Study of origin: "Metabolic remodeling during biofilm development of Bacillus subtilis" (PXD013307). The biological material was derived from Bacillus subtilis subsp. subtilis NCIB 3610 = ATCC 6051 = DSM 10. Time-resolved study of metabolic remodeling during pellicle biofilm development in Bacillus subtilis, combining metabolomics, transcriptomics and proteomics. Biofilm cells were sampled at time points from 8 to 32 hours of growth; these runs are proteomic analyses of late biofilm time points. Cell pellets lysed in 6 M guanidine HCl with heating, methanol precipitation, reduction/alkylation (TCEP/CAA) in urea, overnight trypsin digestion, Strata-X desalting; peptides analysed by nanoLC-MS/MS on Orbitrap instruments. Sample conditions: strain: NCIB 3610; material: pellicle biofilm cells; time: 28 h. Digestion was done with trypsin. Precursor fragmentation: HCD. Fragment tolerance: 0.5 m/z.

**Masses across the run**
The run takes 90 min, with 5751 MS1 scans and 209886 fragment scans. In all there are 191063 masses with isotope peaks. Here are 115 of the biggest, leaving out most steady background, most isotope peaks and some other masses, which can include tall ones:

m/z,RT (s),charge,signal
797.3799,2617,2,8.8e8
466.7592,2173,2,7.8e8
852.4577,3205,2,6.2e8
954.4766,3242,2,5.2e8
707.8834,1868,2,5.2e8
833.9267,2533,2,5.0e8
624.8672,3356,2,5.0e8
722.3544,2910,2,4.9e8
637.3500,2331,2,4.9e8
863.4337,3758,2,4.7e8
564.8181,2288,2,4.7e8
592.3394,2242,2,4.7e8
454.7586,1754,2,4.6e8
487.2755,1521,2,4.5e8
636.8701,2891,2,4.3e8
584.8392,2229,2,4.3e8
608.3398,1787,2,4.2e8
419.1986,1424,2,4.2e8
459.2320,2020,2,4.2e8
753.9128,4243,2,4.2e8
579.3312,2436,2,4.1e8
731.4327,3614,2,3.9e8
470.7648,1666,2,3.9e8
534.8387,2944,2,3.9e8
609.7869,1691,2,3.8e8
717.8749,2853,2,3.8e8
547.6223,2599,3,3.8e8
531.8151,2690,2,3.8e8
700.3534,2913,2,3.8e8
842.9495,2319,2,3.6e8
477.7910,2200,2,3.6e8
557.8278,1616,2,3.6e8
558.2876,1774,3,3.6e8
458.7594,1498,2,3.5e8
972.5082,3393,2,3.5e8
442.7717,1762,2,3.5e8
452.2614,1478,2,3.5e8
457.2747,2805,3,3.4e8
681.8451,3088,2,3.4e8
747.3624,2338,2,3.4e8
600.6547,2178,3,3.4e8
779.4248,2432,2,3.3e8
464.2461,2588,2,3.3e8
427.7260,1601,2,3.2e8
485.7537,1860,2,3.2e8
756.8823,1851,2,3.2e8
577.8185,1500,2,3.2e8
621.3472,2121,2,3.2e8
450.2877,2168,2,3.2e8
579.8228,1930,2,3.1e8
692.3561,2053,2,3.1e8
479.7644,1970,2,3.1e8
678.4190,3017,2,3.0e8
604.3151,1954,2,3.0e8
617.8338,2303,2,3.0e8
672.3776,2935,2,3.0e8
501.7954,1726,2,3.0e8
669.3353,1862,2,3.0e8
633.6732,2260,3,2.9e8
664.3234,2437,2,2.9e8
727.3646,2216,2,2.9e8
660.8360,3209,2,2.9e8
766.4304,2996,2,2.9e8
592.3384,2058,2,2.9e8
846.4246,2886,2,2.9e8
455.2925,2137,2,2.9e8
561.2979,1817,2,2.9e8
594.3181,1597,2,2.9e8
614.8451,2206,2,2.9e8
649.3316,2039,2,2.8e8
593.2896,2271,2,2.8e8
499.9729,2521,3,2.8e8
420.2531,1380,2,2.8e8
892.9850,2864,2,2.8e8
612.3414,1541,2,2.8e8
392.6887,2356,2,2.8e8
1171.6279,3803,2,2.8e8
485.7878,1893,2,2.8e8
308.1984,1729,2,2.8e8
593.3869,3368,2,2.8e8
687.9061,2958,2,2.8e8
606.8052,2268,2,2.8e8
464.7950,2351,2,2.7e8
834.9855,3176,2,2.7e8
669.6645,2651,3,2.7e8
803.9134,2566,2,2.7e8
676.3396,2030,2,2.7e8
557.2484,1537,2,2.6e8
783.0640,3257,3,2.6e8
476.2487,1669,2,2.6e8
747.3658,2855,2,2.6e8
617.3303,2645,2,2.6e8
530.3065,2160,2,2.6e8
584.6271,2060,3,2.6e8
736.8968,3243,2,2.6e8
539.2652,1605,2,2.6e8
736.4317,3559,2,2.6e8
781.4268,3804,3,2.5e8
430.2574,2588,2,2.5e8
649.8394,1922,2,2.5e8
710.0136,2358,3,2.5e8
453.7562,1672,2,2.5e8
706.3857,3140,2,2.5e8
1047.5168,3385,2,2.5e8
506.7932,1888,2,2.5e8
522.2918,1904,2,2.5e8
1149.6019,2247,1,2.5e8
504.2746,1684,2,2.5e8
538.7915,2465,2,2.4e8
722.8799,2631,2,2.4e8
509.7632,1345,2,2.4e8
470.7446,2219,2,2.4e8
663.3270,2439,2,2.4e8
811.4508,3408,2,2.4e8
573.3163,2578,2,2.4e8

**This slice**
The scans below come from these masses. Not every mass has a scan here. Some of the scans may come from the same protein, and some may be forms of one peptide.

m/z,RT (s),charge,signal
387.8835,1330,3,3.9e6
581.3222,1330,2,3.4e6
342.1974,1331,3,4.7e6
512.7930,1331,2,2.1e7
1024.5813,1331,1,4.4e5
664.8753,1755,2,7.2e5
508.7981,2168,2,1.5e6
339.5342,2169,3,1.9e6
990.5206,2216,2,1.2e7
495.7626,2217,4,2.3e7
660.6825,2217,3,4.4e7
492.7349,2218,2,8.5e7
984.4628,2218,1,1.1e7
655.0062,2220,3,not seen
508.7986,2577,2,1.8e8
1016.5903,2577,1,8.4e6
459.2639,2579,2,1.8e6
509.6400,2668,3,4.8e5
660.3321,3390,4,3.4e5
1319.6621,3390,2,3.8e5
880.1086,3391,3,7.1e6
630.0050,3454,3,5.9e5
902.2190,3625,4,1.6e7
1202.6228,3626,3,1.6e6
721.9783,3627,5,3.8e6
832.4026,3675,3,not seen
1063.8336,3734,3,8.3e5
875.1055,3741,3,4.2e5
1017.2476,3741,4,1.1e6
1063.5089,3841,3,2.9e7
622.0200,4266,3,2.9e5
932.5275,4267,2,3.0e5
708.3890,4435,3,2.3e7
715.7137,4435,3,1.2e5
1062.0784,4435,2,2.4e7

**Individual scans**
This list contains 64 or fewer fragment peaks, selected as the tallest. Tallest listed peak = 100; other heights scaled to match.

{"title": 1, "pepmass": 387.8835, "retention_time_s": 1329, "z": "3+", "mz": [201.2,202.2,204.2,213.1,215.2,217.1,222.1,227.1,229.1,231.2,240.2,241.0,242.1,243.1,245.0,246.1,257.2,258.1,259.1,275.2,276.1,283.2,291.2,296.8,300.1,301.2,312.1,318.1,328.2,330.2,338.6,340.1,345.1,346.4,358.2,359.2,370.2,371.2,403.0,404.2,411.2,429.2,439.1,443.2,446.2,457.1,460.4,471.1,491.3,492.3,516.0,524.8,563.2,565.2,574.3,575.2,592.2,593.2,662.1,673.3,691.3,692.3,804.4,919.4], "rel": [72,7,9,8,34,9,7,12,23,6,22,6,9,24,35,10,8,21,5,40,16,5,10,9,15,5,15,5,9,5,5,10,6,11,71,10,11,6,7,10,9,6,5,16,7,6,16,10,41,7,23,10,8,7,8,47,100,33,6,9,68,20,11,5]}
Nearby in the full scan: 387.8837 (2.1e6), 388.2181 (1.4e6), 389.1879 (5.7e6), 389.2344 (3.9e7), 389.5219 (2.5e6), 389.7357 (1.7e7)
First choice: IEDIVTSEKK [high]
From: Citrate synthase 2 (citZ, P39120)
Identified fragments: 275.2 = y2, 404.2 = y3, 491.3 = y4, 592.2 = y5, 296.8 = y5(2+), 691.3 = y6, 346.4 = y6(2+), 804.4 = y7, 403.0 = y7(2+), 919.4 = y8, 460.4 = y8(2+), 524.8 = y9(2+), 243.1 = b2, 358.2 = b3, 471.1 = b4, 257.2 = y2-H2O, 258.1 = y2-NH3, 574.3 = y5-H2O, 340.1 = b3-H2O, 215.2 = a2, 330.2 = a3, 359.2 = b3 13C, 492.3 = y4 13C, 593.2 = y5 13C, 692.3 = y6 13C

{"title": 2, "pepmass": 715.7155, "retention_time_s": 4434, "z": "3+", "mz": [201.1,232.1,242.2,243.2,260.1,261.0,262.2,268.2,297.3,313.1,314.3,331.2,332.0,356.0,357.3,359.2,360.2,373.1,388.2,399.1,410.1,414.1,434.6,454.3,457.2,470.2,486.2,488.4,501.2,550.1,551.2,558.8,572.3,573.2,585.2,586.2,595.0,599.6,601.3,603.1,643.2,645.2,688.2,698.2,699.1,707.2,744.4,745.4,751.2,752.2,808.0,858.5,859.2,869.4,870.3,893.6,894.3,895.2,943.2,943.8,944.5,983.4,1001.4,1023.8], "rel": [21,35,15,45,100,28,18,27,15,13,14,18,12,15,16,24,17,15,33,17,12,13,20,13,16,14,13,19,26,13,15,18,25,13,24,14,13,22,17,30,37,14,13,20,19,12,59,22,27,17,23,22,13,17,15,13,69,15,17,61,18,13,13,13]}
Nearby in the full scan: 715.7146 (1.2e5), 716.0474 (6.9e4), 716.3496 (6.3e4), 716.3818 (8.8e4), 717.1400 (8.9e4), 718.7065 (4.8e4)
First choice: VC(cam)VATLSDIYSGITAAIGALK, carrying a sodium ion in place of a proton (+21.982 Da) at an undetermined site [fairly high]
From: Citrate synthase 2 (citZ, P39120)
Identified fragments: 260.1 = y2, 331.2 = y3, 388.2 = y4, 572.3 = y6, 643.2 = y7, 744.4 = y8, 808.0 = y16(2+), 858.5 = y17(2+), 894.3 = y18(2+), 1023.8 = y20(2+), 359.2 = b3, 243.2 = y2-NH3, 313.1 = y3-H2O, 232.1 = a2, 501.2 = y5 or y11(2+), 943.8 = y19(2+) or b19(2+), 745.4 = y8 13C

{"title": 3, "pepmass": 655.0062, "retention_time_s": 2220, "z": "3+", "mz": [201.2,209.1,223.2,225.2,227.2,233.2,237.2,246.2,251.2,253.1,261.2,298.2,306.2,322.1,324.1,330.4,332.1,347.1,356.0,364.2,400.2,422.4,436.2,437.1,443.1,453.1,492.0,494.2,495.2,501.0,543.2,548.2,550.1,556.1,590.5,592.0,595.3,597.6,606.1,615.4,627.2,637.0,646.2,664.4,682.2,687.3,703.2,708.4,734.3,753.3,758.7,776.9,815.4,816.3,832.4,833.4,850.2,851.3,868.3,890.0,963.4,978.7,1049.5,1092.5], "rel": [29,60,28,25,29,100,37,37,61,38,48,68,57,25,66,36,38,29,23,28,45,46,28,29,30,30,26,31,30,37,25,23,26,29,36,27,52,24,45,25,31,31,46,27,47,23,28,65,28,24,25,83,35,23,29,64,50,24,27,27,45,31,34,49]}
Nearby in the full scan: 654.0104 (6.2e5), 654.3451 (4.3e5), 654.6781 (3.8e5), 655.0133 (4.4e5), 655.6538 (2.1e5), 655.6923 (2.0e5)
First choice: ALILHADHELN(-nh3)ASTFTAR [medium]
From: Citrate synthase 2 (citZ, P39120), if the peptide is right
Identified fragments: 246.2 = y2, 347.1 = y3, 494.2 = y4, 595.3 = y5, 682.2 = y6, 753.3 = y7, 963.4 = y9, 1092.5 = y10, 615.4 = y11(2+), 708.4 = y13(2+), 776.9 = y14(2+), 833.4 = y15(2+), 556.1 = y15(3+), 890.0 = y16(2+), 298.2 = b3, 734.3 = b7, 436.2 = b8(2+), 501.0 = b9(2+), 606.1 = b11(2+), 832.4 = y8-H2O, 548.2 = b5 or b10-H2O(2+)

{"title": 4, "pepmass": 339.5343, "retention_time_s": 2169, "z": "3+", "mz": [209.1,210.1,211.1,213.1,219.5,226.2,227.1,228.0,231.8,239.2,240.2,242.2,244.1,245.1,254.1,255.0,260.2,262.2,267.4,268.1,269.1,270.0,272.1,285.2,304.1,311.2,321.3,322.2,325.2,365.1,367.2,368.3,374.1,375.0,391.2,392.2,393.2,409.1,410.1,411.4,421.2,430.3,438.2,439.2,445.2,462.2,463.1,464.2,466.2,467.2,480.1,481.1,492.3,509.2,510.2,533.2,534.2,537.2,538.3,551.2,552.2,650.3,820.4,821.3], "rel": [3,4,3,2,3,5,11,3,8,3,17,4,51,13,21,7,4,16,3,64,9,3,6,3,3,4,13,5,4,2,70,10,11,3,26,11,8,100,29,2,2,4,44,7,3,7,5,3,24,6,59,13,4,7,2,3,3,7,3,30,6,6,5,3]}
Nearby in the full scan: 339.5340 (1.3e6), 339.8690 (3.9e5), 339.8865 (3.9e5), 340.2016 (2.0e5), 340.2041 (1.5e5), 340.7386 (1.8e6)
First choice: VPGLVAAFSR [high]
From: Citrate synthase 2 (citZ, P39120)
Identified fragments: 262.2 = y2, 409.1 = y3, 480.1 = y4, 551.2 = y5, 650.3 = y6, 820.4 = y8, 254.1 = b3, 367.2 = b4, 466.2 = b5, 537.2 = b6, 244.1 = y2-H2O, 391.2 = y3-H2O, 462.2 = y4-H2O, 226.2 = a3, 368.3 = b4 13C, 410.1 = y3 13C, 467.2 = b5 13C, 481.1 = y4 13C, 538.3 = b6 13C, 552.2 = y5 13C, 821.3 = y8 13C

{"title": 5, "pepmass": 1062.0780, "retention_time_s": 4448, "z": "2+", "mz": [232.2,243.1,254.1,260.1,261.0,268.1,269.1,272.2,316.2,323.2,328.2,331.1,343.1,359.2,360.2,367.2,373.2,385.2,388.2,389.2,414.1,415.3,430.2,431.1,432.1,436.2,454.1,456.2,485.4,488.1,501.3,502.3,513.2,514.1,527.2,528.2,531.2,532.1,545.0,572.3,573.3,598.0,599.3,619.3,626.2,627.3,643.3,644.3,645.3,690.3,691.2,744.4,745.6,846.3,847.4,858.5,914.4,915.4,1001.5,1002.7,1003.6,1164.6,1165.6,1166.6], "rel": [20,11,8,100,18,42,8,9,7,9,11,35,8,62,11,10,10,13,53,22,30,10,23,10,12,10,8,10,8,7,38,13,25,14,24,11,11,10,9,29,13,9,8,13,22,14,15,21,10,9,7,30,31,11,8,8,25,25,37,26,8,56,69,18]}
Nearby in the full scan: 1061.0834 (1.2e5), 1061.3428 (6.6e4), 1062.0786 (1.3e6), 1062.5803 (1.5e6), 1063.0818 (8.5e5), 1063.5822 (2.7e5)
Relative to scan 2, this peptide measures about 21.98 Da lighter. Shared peaks include scan 2's b3, y2, y4, y6, y7 and y8.
First choice: VC(cam)VATLSDIYSGITAAIGALK [high]
From: Citrate synthase 2 (citZ, P39120)
Identified fragments: 260.1 = y2, 388.2 = y4, 501.3 = y5, 572.3 = y6, 643.3 = y7, 744.4 = y8, 914.4 = y10, 1001.5 = y11, 1164.6 = y12, 359.2 = b3, 430.2 = b4, 531.2 = b5, 644.3 = b6, 846.3 = b8, 243.1 = y2-NH3, 513.2 = b5-H2O, 626.2 = b6-H2O, 331.1 = y3 or a3, 360.2 = b3 13C, 502.3 = y5 13C, 573.3 = y6 13C, 645.3 = b6 13C, 1002.7 = y11 13C

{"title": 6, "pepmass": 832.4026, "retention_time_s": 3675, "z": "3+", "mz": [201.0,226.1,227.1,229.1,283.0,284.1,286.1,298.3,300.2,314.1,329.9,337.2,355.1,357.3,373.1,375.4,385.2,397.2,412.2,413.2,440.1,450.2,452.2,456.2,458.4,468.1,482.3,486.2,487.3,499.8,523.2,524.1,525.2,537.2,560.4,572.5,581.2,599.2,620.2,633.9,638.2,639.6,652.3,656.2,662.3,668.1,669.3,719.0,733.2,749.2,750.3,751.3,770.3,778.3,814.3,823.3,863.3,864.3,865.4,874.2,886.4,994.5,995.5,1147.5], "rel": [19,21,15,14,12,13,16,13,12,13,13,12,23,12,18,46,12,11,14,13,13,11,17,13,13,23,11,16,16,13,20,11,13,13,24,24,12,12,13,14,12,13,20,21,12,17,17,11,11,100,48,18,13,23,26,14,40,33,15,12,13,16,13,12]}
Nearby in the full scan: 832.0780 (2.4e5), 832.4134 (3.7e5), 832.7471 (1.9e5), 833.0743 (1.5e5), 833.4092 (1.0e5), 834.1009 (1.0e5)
First choice: TAISLLGLLDSEADTMN(deam)PEANYR [low] or TAISLLGLLDSEADTMNPEANYR selected as M+1 [very low]
A deamidated peptide is hard to tell from a heavier isotope of the unmodified one.
From: Citrate synthase 2 (citZ, P39120), if the peptide is right
Identified fragments (best match): 452.2 = y3, 523.2 = y4, 652.3 = y5, 749.2 = y6, 375.4 = y6(2+), 286.1 = b3, 373.1 = b4, 486.2 = b5, 599.2 = b6, 355.1 = b4-H2O, 633.9 = b13-H2O(2+), 750.3 = y6 13C

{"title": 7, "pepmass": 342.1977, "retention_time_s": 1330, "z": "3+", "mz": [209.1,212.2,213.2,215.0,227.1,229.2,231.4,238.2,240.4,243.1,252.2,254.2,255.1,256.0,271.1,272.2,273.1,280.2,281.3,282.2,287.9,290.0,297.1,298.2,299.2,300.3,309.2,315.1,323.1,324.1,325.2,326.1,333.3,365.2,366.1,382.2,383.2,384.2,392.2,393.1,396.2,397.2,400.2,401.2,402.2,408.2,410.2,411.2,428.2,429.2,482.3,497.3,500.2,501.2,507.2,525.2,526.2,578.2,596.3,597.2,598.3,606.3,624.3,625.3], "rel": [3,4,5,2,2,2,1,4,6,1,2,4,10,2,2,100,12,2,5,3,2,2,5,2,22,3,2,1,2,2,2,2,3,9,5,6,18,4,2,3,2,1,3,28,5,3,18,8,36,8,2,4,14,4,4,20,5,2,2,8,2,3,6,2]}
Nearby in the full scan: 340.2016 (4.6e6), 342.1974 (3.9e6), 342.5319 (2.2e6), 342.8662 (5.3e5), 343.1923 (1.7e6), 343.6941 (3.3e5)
First choice: KGLEPVEPR [high]
From: Citrate synthase 2 (citZ, P39120)
Identified fragments: 272.2 = y2, 401.2 = y3, 500.2 = y4, 597.2 = y5, 299.2 = b3, 428.2 = b4, 525.2 = b5, 624.3 = b6, 255.1 = y2-NH3, 383.2 = y3-H2O, 410.2 = b4-H2O, 402.2 = y3 13C, 429.2 = b4 13C, 501.2 = y4 13C, 526.2 = b5 13C, 598.3 = y5 13C, 625.3 = b6 13C

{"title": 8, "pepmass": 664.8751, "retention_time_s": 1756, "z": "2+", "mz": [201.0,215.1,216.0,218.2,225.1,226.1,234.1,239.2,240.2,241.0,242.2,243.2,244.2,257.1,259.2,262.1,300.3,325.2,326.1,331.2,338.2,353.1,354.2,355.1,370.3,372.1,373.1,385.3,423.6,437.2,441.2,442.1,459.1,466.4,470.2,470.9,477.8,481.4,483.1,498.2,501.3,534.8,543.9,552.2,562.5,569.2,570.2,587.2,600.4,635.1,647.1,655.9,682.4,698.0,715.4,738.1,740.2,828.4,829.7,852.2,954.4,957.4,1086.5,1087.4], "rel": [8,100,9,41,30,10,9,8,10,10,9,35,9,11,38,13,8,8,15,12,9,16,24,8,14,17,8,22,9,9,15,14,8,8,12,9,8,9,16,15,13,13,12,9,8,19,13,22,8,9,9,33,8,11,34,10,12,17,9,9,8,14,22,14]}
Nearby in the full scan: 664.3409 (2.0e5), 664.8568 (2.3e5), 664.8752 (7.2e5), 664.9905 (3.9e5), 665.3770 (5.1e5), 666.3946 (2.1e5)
First choice: ELEELKQQLAK [high]
From: Citrate synthase 2 (citZ, P39120)
Identified fragments: 218.2 = y2, 331.2 = y3, 459.1 = y4, 587.2 = y5, 715.4 = y6, 828.4 = y7, 957.4 = y8, 1086.5 = y9, 543.9 = y9(2+), 600.4 = y10(2+), 243.2 = b2, 372.1 = b3, 201.0 = y2-NH3, 441.2 = y4-H2O, 225.1 = b2-H2O, 483.1 = b4-H2O, 852.2 = b7-H2O, 215.1 = a2, 655.9 = parent-H2O(2+), 1087.4 = y9 13C

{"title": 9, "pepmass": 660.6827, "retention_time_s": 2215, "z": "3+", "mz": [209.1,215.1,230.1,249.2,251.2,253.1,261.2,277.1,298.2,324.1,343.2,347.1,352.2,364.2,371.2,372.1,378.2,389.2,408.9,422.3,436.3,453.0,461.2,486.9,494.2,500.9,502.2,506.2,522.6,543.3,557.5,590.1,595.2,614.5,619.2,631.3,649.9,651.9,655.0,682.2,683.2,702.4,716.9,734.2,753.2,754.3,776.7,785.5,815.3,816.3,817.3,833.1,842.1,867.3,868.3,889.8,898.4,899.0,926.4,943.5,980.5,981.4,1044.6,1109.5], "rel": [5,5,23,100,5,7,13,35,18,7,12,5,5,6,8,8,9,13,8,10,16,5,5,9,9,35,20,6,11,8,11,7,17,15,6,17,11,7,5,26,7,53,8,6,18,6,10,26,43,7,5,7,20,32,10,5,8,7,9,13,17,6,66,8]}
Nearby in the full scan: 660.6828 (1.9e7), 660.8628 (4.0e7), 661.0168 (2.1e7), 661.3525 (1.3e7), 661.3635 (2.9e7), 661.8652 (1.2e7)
First choice: ALILHADHELNASTFTAR [high]
From: Citrate synthase 2 (citZ, P39120)
Identified fragments: 347.1 = y3, 494.2 = y4, 595.2 = y5, 682.2 = y6, 753.2 = y7, 867.3 = y8, 980.5 = y9, 1109.5 = y10, 716.9 = y13(2+), 785.5 = y14(2+), 842.1 = y15(2+), 898.4 = y16(2+), 619.2 = b6, 734.2 = b7, 436.3 = b8(2+), 500.9 = b9(2+), 557.5 = b10(2+), 372.1 = b10(3+), 614.5 = b11(2+), 649.9 = b12(2+), 298.2 = y5(2+) or b3, 683.2 = y6 13C, 754.3 = y7 13C, 868.3 = y8 13C, 981.4 = y9 13C

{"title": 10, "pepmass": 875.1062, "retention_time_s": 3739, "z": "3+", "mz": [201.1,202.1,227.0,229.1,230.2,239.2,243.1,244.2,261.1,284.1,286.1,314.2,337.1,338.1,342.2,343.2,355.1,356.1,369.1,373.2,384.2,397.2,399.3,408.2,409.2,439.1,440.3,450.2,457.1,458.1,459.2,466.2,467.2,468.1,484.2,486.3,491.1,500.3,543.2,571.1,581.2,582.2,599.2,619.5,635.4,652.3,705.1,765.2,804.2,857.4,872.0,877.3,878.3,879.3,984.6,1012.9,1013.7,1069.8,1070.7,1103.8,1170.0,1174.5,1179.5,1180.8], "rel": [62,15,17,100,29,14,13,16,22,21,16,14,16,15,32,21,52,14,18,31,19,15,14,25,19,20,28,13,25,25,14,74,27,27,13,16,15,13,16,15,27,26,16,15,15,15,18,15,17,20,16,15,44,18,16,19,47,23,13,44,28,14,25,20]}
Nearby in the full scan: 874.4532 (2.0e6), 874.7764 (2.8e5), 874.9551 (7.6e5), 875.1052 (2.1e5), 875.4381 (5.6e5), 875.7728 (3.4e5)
First choice: TAISLLGLLDSEADTMNPEAN(deam)YRK [low] or TAISLLGLLDSEADTMNPEANYR(cit)K [very low]
Too few site-determining ions to place the modification firmly.
From: Citrate synthase 2 (citZ, P39120), if the peptide is right
Identified fragments (best match): 466.2 = y3, 581.2 = y4, 652.3 = y5, 878.3 = y7, 984.6 = y17(2+), 1069.8 = y19(2+), 1170.0 = y21(2+), 286.1 = b3, 373.2 = b4, 486.3 = b5, 635.4 = y5-NH3, 355.1 = b4-H2O, 1012.9 = y18(2+) or b20-H2O(2+), 356.1 = b4-H2O 13C, 467.2 = y3 13C, 879.3 = y7 13C

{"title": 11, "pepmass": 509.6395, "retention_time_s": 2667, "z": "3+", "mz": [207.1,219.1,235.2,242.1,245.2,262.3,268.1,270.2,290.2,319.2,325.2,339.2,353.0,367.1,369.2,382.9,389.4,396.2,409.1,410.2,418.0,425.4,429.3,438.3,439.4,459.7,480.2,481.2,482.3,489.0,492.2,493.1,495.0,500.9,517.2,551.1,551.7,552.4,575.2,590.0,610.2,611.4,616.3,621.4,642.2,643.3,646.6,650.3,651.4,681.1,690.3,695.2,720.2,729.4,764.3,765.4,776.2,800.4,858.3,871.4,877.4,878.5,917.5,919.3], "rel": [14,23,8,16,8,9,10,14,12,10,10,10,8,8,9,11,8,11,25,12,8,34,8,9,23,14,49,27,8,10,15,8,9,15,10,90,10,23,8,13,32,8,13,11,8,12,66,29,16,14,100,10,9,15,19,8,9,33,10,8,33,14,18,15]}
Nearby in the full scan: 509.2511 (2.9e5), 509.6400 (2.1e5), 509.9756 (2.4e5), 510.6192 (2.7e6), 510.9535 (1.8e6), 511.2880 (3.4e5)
Relative to scan 4, this peptide measures about 510.32 Da heavier. Recurring here: that scan's y2, y3, y4, y5 and y6. Moved by the same mass: scan 4's b3 to 764.3 (b7 here), b4 to 877.4 (b8 here).
First choice: LQAK(but)VPGLVAAFSR [fairly high]
From: Citrate synthase 2 (citZ, P39120)
Identified fragments: 262.3 = y2, 409.1 = y3, 480.2 = y4, 551.1 = y5, 650.3 = y6, 917.5 = y9, 643.3 = y12(2+), 242.1 = b2, 610.2 = b5, 764.3 = b7, 382.9 = b7(2+), 877.4 = b8, 439.4 = b8(2+), 489.0 = b9(2+), 690.3 = b6-NH3, 611.4 = b5 13C, 651.4 = y6 13C, 765.4 = b7 13C, 878.5 = b8 13C

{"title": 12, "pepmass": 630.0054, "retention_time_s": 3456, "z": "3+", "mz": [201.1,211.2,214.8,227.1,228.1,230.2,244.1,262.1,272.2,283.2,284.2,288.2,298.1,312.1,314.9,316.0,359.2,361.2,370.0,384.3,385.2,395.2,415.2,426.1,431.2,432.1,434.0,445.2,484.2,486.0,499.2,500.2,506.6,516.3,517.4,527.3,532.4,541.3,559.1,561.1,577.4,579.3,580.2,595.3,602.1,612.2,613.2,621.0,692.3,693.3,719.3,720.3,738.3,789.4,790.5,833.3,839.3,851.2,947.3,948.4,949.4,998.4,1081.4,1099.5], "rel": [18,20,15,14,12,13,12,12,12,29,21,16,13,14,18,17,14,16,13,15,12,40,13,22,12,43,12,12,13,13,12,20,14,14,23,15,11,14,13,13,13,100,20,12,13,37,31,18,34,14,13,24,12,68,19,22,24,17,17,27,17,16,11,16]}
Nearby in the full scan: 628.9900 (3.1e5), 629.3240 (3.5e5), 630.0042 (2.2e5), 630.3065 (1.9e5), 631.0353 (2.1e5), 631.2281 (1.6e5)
First choice: SLGIDHDLFTPIFAVSR [high]
From: Citrate synthase 2 (citZ, P39120)
Identified fragments: 262.1 = y2, 361.2 = y3, 432.1 = y4, 579.3 = y5, 692.3 = y6, 789.4 = y7, 395.2 = y7(2+), 201.1 = b2, 312.1 = b6(2+), 738.3 = b7, 851.2 = b8, 426.1 = b8(2+), 998.4 = b9, 1099.5 = b10, 833.3 = b8-H2O, 1081.4 = b10-H2O, 541.3 = b10-H2O(2+), 580.2 = y5 13C, 693.3 = y6 13C, 790.5 = y7 13C

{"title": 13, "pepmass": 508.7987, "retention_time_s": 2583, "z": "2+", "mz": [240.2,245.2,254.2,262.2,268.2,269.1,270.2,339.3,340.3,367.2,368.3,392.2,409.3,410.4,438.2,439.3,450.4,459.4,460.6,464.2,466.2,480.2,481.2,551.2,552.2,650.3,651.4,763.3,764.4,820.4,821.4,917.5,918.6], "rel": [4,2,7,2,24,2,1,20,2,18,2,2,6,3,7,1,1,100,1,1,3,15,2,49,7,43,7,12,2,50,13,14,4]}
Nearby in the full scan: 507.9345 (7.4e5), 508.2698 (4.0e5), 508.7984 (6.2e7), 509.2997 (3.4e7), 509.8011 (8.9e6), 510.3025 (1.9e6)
Same neutral mass as scan 4, at another charge, but 7 min later. Recurring here: that scan's b4, b5, y2, y3, y4, y5, y6 and y8.
First choice: VPGLVAAFSR [high]
From: Citrate synthase 2 (citZ, P39120)
Identified fragments: 262.2 = y2, 409.3 = y3, 480.2 = y4, 551.2 = y5, 650.3 = y6, 763.3 = y7, 820.4 = y8, 917.5 = y9, 459.4 = y9(2+), 254.2 = b3, 367.2 = b4, 466.2 = b5, 392.2 = y3-NH3, 339.3 = a4, 438.2 = a5, 368.3 = b4 13C, 481.2 = y4 13C, 552.2 = y5 13C, 651.4 = y6 13C, 764.4 = y7 13C, 821.4 = y8 13C, 918.6 = y9 13C

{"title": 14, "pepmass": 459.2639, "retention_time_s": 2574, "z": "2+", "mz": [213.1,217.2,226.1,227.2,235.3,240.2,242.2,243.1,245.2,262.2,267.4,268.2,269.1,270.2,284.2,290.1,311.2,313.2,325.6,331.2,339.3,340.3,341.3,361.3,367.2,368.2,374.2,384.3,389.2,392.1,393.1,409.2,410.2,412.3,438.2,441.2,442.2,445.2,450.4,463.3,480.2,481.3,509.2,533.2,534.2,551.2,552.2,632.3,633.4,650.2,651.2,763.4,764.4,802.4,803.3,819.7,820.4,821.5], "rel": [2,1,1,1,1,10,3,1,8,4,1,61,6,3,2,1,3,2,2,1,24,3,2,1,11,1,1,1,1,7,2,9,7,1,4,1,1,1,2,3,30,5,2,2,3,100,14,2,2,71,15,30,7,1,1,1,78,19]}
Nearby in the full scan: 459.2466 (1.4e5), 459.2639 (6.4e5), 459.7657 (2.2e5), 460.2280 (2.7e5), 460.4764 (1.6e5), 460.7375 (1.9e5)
Compared with scan 4, the neutral mass is about 99.07 Da lighter. Shared peaks include scan 4's y2, y3, y4, y5, y6 and y8. Shifted by that mass: scan 4's b4 to 268.2 (b3 here), b5 to 367.2 (b4 here), b6 to 438.2 (b5 here).
First choice: PGLVAAFSR [high]
From: Citrate synthase 2 (citZ, P39120)
Identified fragments: 262.2 = y2, 409.2 = y3, 480.2 = y4, 551.2 = y5, 650.2 = y6, 763.4 = y7, 820.4 = y8, 268.2 = b3, 367.2 = b4, 438.2 = b5, 245.2 = y2-NH3, 392.1 = y3-NH3, 463.3 = y4-NH3, 533.2 = y5-H2O, 534.2 = y5-NH3, 240.2 = a3, 339.3 = a4, 368.2 = b4 13C, 393.1 = y3-NH3 13C, 552.2 = y5 13C, 651.2 = y6 13C, 764.4 = y7 13C, 821.5 = y8 13C

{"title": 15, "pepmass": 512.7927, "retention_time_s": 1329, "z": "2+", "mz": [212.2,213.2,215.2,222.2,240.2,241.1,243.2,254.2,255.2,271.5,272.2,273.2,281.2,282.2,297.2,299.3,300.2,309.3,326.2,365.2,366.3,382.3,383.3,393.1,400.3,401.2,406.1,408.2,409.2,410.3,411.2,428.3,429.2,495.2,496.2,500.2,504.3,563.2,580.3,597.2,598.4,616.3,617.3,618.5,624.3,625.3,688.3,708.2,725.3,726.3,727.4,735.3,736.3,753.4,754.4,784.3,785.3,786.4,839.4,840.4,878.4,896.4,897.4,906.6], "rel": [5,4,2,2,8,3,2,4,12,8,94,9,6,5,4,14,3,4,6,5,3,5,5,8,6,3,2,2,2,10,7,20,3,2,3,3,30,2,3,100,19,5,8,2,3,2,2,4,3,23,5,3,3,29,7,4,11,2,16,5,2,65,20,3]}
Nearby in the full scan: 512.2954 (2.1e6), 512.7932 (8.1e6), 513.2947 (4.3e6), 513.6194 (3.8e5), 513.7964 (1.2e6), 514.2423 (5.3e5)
The same neutral mass as scan 7, at another charge and at about the same time. The peaks in common include scan 7's b4, b6, y2, y3, y4 and y5.
First choice: KGLEPVEPR [high]
From: Citrate synthase 2 (citZ, P39120)
Identified fragments: 272.2 = y2, 401.2 = y3, 500.2 = y4, 597.2 = y5, 726.3 = y6, 839.4 = y7, 896.4 = y8, 428.3 = b4, 624.3 = b6, 753.4 = b7, 255.2 = y2-NH3, 580.3 = y5-NH3, 708.2 = y6-H2O, 281.2 = b3-H2O, 410.3 = b4-H2O, 735.3 = b7-H2O, 299.3 = b3 or y5(2+), 429.2 = b4 13C, 598.4 = y5 13C, 727.4 = y6 13C, 754.4 = b7 13C, 840.4 = y7 13C, 897.4 = y8 13C

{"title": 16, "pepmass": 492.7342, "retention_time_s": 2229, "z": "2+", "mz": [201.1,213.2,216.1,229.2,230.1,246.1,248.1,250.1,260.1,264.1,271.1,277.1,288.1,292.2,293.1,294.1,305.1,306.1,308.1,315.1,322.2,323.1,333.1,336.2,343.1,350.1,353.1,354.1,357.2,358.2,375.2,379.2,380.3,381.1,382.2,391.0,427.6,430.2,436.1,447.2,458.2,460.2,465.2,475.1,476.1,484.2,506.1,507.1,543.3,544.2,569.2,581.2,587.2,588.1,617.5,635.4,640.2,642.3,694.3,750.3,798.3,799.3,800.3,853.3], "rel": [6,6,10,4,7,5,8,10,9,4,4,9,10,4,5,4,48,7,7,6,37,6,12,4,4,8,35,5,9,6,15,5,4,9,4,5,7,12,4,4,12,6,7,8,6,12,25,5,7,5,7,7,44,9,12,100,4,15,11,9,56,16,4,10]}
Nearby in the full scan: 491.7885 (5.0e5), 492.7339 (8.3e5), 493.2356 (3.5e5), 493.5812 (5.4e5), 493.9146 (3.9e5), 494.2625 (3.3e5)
First choice: WYEMSIR [fairly high]
From: Citrate synthase 2 (citZ, P39120)
Identified fragments: 288.1 = y2, 375.2 = y3, 506.1 = y4, 635.4 = y5, 798.3 = y6, 350.1 = b2, 271.1 = y2-NH3, 357.2 = y3-H2O, 333.1 = b2-NH3, 322.2 = a2, 507.1 = y4 13C, 799.3 = y6 13C

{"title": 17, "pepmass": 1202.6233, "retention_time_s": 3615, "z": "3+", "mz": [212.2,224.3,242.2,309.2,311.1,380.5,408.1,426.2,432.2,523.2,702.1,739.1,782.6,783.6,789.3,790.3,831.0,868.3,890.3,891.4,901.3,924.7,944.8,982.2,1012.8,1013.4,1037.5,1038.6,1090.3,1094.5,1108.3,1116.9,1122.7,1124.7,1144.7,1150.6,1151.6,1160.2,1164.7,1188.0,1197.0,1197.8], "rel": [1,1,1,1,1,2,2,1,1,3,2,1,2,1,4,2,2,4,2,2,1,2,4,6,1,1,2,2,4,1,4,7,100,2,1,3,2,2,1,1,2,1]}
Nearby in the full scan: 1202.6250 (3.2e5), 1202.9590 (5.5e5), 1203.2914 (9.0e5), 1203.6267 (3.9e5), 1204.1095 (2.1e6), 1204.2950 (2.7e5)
First choice: KLPPNVDFYSASVYHSLGIDHDLFTPIFAVSR [fairly high]
From: Citrate synthase 2 (citZ, P39120)
Identified fragments: 789.3 = y7, 890.3 = y8, 1150.6 = y10, 944.8 = y17(2+), 1122.7 = y30(3+), 1160.2 = y31(3+), 408.1 = a4, 790.3 = y7 13C, 1151.6 = y10 13C

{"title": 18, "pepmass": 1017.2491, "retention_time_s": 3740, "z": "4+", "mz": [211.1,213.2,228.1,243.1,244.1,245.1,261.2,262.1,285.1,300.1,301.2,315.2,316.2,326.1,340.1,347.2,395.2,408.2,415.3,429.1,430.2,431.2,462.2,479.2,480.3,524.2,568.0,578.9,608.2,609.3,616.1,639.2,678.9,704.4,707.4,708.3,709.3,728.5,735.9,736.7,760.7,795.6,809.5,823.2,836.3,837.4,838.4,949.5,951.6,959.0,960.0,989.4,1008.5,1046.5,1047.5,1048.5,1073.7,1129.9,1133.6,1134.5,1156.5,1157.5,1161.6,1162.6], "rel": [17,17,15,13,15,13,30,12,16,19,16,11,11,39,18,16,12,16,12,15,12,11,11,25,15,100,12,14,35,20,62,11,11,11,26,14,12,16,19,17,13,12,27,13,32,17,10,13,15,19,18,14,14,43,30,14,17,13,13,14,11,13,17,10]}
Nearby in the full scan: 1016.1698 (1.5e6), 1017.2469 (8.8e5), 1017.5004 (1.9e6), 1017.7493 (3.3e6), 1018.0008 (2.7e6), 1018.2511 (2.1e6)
First choice: GLEPVEPREDYGIAENFLYTLNGEEPSPIEVEAFNK [fairly high]
From: Citrate synthase 2 (citZ, P39120)
Identified fragments: 261.2 = y2, 408.2 = y3, 479.2 = y4, 608.2 = y5, 707.4 = y6, 836.3 = y7, 949.5 = y8, 1046.5 = y9, 524.2 = y9(2+), 1133.6 = y10, 616.1 = y11(2+), 300.1 = b3, 728.5 = b13(2+), 959.0 = b17(2+), 243.1 = y2-H2O, 244.1 = y2-NH3, 462.2 = y4-NH3, 989.4 = b9-H2O, 708.3 = y6 13C, 837.4 = y7 13C, 1047.5 = y9 13C

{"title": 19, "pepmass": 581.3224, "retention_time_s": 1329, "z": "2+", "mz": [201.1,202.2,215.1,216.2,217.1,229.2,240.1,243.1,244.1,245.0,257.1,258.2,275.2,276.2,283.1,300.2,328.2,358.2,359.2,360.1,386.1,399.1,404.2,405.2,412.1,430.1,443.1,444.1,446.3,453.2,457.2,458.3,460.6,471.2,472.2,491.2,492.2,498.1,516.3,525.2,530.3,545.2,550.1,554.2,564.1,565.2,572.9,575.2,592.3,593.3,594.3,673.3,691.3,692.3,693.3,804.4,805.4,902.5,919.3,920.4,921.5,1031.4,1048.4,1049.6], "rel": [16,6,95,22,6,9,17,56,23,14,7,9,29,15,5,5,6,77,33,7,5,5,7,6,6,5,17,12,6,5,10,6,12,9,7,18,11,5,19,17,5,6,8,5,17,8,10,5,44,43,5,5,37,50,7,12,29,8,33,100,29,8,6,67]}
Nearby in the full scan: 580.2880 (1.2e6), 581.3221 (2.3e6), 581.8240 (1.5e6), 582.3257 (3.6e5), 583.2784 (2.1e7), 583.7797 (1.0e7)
Same neutral mass as scan 1, in a different charge state and at about the same time. Recurring here: that scan's b4, y2, y3, y4, y5, y6, y7 and y8.
First choice: IEDIVTSEKK [high]
From: Citrate synthase 2 (citZ, P39120)
Identified fragments: 275.2 = y2, 404.2 = y3, 491.2 = y4, 592.3 = y5, 691.3 = y6, 804.4 = y7, 919.3 = y8, 243.1 = b2, 358.2 = b3, 471.2 = b4, 257.1 = y2-H2O, 258.2 = y2-NH3, 673.3 = y6-H2O, 902.5 = y8-NH3, 453.2 = b4-H2O, 215.1 = a2, 443.1 = a4

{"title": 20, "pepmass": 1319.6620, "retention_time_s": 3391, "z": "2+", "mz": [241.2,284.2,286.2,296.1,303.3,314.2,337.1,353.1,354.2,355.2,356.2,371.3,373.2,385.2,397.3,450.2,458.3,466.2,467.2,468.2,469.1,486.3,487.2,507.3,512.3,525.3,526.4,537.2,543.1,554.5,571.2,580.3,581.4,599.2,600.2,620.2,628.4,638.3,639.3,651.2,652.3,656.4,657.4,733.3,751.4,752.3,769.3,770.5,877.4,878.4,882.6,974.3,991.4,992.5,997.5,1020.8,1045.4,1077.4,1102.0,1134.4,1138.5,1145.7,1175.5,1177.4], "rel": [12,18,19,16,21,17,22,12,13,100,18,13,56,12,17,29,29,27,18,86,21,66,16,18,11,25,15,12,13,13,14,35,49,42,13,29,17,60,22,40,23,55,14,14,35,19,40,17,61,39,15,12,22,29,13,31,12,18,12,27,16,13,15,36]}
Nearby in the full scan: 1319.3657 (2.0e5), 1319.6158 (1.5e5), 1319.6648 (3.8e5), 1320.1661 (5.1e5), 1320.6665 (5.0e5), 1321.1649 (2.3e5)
First choice: TAISLLGLLDSEADTM(ox)NPEANYRK [high]
From: Citrate synthase 2 (citZ, P39120)
Identified fragments: 303.3 = y2, 466.2 = y3, 580.3 = y4, 651.2 = y5, 877.4 = y7, 991.4 = y8, 1138.5 = y9, 1020.8 = y18(2+), 1177.4 = y21(2+), 286.2 = b3, 373.2 = b4, 486.3 = b5, 599.2 = b6, 656.4 = b7, 882.6 = b9, 997.5 = b10, 355.2 = b4-H2O, 468.2 = b5-H2O, 581.4 = b6-H2O, 638.3 = b7-H2O, 751.4 = b8-H2O, 458.3 = a5, 628.4 = a7, 356.2 = b4-H2O 13C, 469.1 = b5-H2O 13C, 487.2 = b5 13C, 600.2 = b6 13C, 639.3 = b7-H2O 13C, 657.4 = b7 13C, 752.3 = b8-H2O 13C, 878.4 = y7 13C

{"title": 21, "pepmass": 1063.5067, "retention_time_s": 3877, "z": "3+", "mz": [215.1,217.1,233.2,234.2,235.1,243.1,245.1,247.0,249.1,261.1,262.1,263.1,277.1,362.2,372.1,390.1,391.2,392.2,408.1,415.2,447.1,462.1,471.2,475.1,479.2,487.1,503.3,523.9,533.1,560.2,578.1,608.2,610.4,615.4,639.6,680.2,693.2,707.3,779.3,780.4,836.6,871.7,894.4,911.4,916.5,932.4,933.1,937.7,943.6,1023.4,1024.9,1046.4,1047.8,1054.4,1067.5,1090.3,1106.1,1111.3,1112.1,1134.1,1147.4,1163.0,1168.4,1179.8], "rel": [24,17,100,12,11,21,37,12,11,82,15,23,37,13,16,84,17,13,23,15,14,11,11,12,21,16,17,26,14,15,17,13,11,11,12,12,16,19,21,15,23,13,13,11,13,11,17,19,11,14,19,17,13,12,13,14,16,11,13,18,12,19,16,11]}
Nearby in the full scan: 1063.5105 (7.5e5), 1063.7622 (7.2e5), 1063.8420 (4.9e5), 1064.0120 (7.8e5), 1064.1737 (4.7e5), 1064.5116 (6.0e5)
Compared with scan 18, the neutral mass is about 877.47 Da lighter. Recurring here: that scan's y2, y4, y5, y6, y9 and y9(2+).
First choice: EDYGIAENFLYTLNGEEPSPIEVEAFNK [high]
From: Citrate synthase 2 (citZ, P39120)
Identified fragments: 261.1 = y2, 479.2 = y4, 608.2 = y5, 707.3 = y6, 1046.4 = y9, 523.9 = y9(2+), 937.7 = y17(2+), 245.1 = b2, 233.2 = b4(2+), 578.1 = b5, 243.1 = y2-H2O, 932.4 = y8-NH3, 447.1 = b4-H2O, 560.2 = b5-H2O, 217.1 = a2, 390.1 = y3-H2O or b3-H2O, 408.1 = y3 or b3

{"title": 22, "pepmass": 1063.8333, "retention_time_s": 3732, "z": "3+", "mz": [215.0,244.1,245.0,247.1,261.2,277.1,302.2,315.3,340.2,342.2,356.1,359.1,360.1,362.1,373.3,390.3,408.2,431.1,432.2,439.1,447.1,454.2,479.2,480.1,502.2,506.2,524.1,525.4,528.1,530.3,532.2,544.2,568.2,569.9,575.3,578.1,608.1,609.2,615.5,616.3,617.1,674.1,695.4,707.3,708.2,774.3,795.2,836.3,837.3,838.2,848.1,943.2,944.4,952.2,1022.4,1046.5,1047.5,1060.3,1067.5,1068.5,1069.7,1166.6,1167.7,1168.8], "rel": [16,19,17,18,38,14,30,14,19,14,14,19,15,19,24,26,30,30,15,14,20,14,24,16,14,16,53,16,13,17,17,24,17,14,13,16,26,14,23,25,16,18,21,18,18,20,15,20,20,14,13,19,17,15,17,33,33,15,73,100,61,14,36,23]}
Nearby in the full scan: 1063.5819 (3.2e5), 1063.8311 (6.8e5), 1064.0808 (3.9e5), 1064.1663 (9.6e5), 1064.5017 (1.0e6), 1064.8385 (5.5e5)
Compared with scan 21, this peptide measures about 0.98 Da heavier. Shared peaks include that scan's b5, y2, y4, y5, y6, y9 and y9(2+).
First choice: EDYGIAENFLYTLN(deam)GEEPSPIEVEAFNK [low] or EDYGIAEN(deam)FLYTLNGEEPSPIEVEAFNK [very low]
Too few site-determining ions to place the modification firmly.
From: Citrate synthase 2 (citZ, P39120), if the peptide is right
Identified fragments (best match): 261.2 = y2, 408.2 = y3, 479.2 = y4, 608.1 = y5, 707.3 = y6, 836.3 = y7, 1046.5 = y9, 524.1 = y9(2+), 578.1 = b5, 244.1 = y2-NH3, 447.1 = b4-H2O, 1022.4 = b9-NH3

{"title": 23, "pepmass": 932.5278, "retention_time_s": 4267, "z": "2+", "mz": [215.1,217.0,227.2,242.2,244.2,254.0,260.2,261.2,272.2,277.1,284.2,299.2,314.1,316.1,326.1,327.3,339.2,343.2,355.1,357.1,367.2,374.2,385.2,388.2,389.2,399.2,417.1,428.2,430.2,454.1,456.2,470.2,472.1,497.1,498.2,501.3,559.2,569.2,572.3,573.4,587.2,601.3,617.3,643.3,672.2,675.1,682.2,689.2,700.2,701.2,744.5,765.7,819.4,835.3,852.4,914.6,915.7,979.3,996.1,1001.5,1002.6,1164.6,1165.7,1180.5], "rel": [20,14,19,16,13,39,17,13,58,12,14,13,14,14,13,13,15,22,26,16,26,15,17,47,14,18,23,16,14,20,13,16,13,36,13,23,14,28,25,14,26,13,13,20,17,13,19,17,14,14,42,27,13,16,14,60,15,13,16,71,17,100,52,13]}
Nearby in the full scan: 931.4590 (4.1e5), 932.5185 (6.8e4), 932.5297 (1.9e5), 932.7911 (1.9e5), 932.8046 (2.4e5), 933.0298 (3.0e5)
Against scan 5, this peptide measures about 259.10 Da lighter. Recurring here: that scan's y4, y5, y6, y7, y8, y10, y11 and y12. Shifted by that mass: scan 5's b5 to 272.2 (b3 here), b6 to 385.2 (b4 here), b8 to 587.2 (b6 here).
First choice: VATLSDIYSGITAAIGALK [high]
From: Citrate synthase 2 (citZ, P39120)
Identified fragments: 260.2 = y2, 388.2 = y4, 501.3 = y5, 572.3 = y6, 643.3 = y7, 744.5 = y8, 914.6 = y10, 1001.5 = y11, 1164.6 = y12, 272.2 = b3, 385.2 = b4, 472.1 = b5, 587.2 = b6, 700.2 = b7, 242.2 = y2-H2O, 254.0 = b3-H2O, 367.2 = b4-H2O, 244.2 = a3, 357.1 = a4, 559.2 = a6, 389.2 = y4 13C, 915.7 = y10 13C, 1002.6 = y11 13C, 1165.7 = y12 13C

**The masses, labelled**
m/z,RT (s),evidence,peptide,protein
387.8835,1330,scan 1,IEDIVTSEKK,citZ
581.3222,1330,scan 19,IEDIVTSEKK,citZ
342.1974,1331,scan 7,KGLEPVEPR,citZ
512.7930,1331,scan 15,KGLEPVEPR,citZ
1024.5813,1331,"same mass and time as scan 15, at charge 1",KGLEPVEPR,citZ
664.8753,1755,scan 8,ELEELKQQLAK,citZ
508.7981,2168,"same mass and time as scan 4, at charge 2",VPGLVAAFSR,citZ
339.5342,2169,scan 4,VPGLVAAFSR,citZ
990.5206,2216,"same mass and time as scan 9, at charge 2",ALILHADHELNASTFTAR,citZ
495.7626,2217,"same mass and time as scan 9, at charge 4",ALILHADHELNASTFTAR,citZ
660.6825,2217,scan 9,ALILHADHELNASTFTAR,citZ
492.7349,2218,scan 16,WYEMSIR,citZ
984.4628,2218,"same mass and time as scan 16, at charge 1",WYEMSIR,citZ
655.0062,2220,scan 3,ALILHADHELN(-nh3)ASTFTAR (uncertain),"citZ, if the peptide is right"
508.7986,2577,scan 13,VPGLVAAFSR,citZ
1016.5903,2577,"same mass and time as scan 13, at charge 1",VPGLVAAFSR,citZ
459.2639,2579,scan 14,PGLVAAFSR,citZ
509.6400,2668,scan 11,LQAK(but)VPGLVAAFSR,citZ
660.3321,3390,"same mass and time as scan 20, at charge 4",TAISLLGLLDSEADTM(ox)NPEANYRK,citZ
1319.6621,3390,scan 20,TAISLLGLLDSEADTM(ox)NPEANYRK,citZ
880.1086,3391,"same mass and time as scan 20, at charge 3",TAISLLGLLDSEADTM(ox)NPEANYRK,citZ
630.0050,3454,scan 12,SLGIDHDLFTPIFAVSR,citZ
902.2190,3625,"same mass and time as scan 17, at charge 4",KLPPNVDFYSASVYHSLGIDHDLFTPIFAVSR,citZ
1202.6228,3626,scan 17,KLPPNVDFYSASVYHSLGIDHDLFTPIFAVSR,citZ
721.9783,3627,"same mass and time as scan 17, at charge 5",KLPPNVDFYSASVYHSLGIDHDLFTPIFAVSR,citZ
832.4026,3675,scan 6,TAISLLGLLDSEADTMN(deam)PEANYR (uncertain),"citZ, if the peptide is right"
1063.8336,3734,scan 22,EDYGIAENFLYTLN(deam)GEEPSPIEVEAFNK (uncertain),"citZ, if the peptide is right"
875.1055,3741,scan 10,TAISLLGLLDSEADTMNPEAN(deam)YRK (uncertain),"citZ, if the peptide is right"
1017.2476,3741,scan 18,GLEPVEPREDYGIAENFLYTLNGEEPSPIEVEAFNK,citZ
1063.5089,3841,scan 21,EDYGIAENFLYTLNGEEPSPIEVEAFNK,citZ
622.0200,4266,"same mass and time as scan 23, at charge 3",VATLSDIYSGITAAIGALK,citZ
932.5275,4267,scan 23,VATLSDIYSGITAAIGALK,citZ
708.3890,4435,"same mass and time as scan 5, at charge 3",VC(cam)VATLSDIYSGITAAIGALK,citZ
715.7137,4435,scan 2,"VC(cam)VATLSDIYSGITAAIGALK plus a sodium ion in place of a proton (+21.982 Da), site not determined",citZ
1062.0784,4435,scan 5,VC(cam)VATLSDIYSGITAAIGALK,citZ

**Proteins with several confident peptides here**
- Scans 1, 2, 4, 5, 7, 8, 9, 11, 12, 13, 14, 15, 16, 17, 18, 19, 20, 21 and 23: 15 peptides of Citrate synthase 2 (citZ, P39120). These scans cover residues 58-68, 96-119, 123-136, 139-214 and 286-333 of its 372 residues. Scans 3, 6, 10 and 22 may belong here too.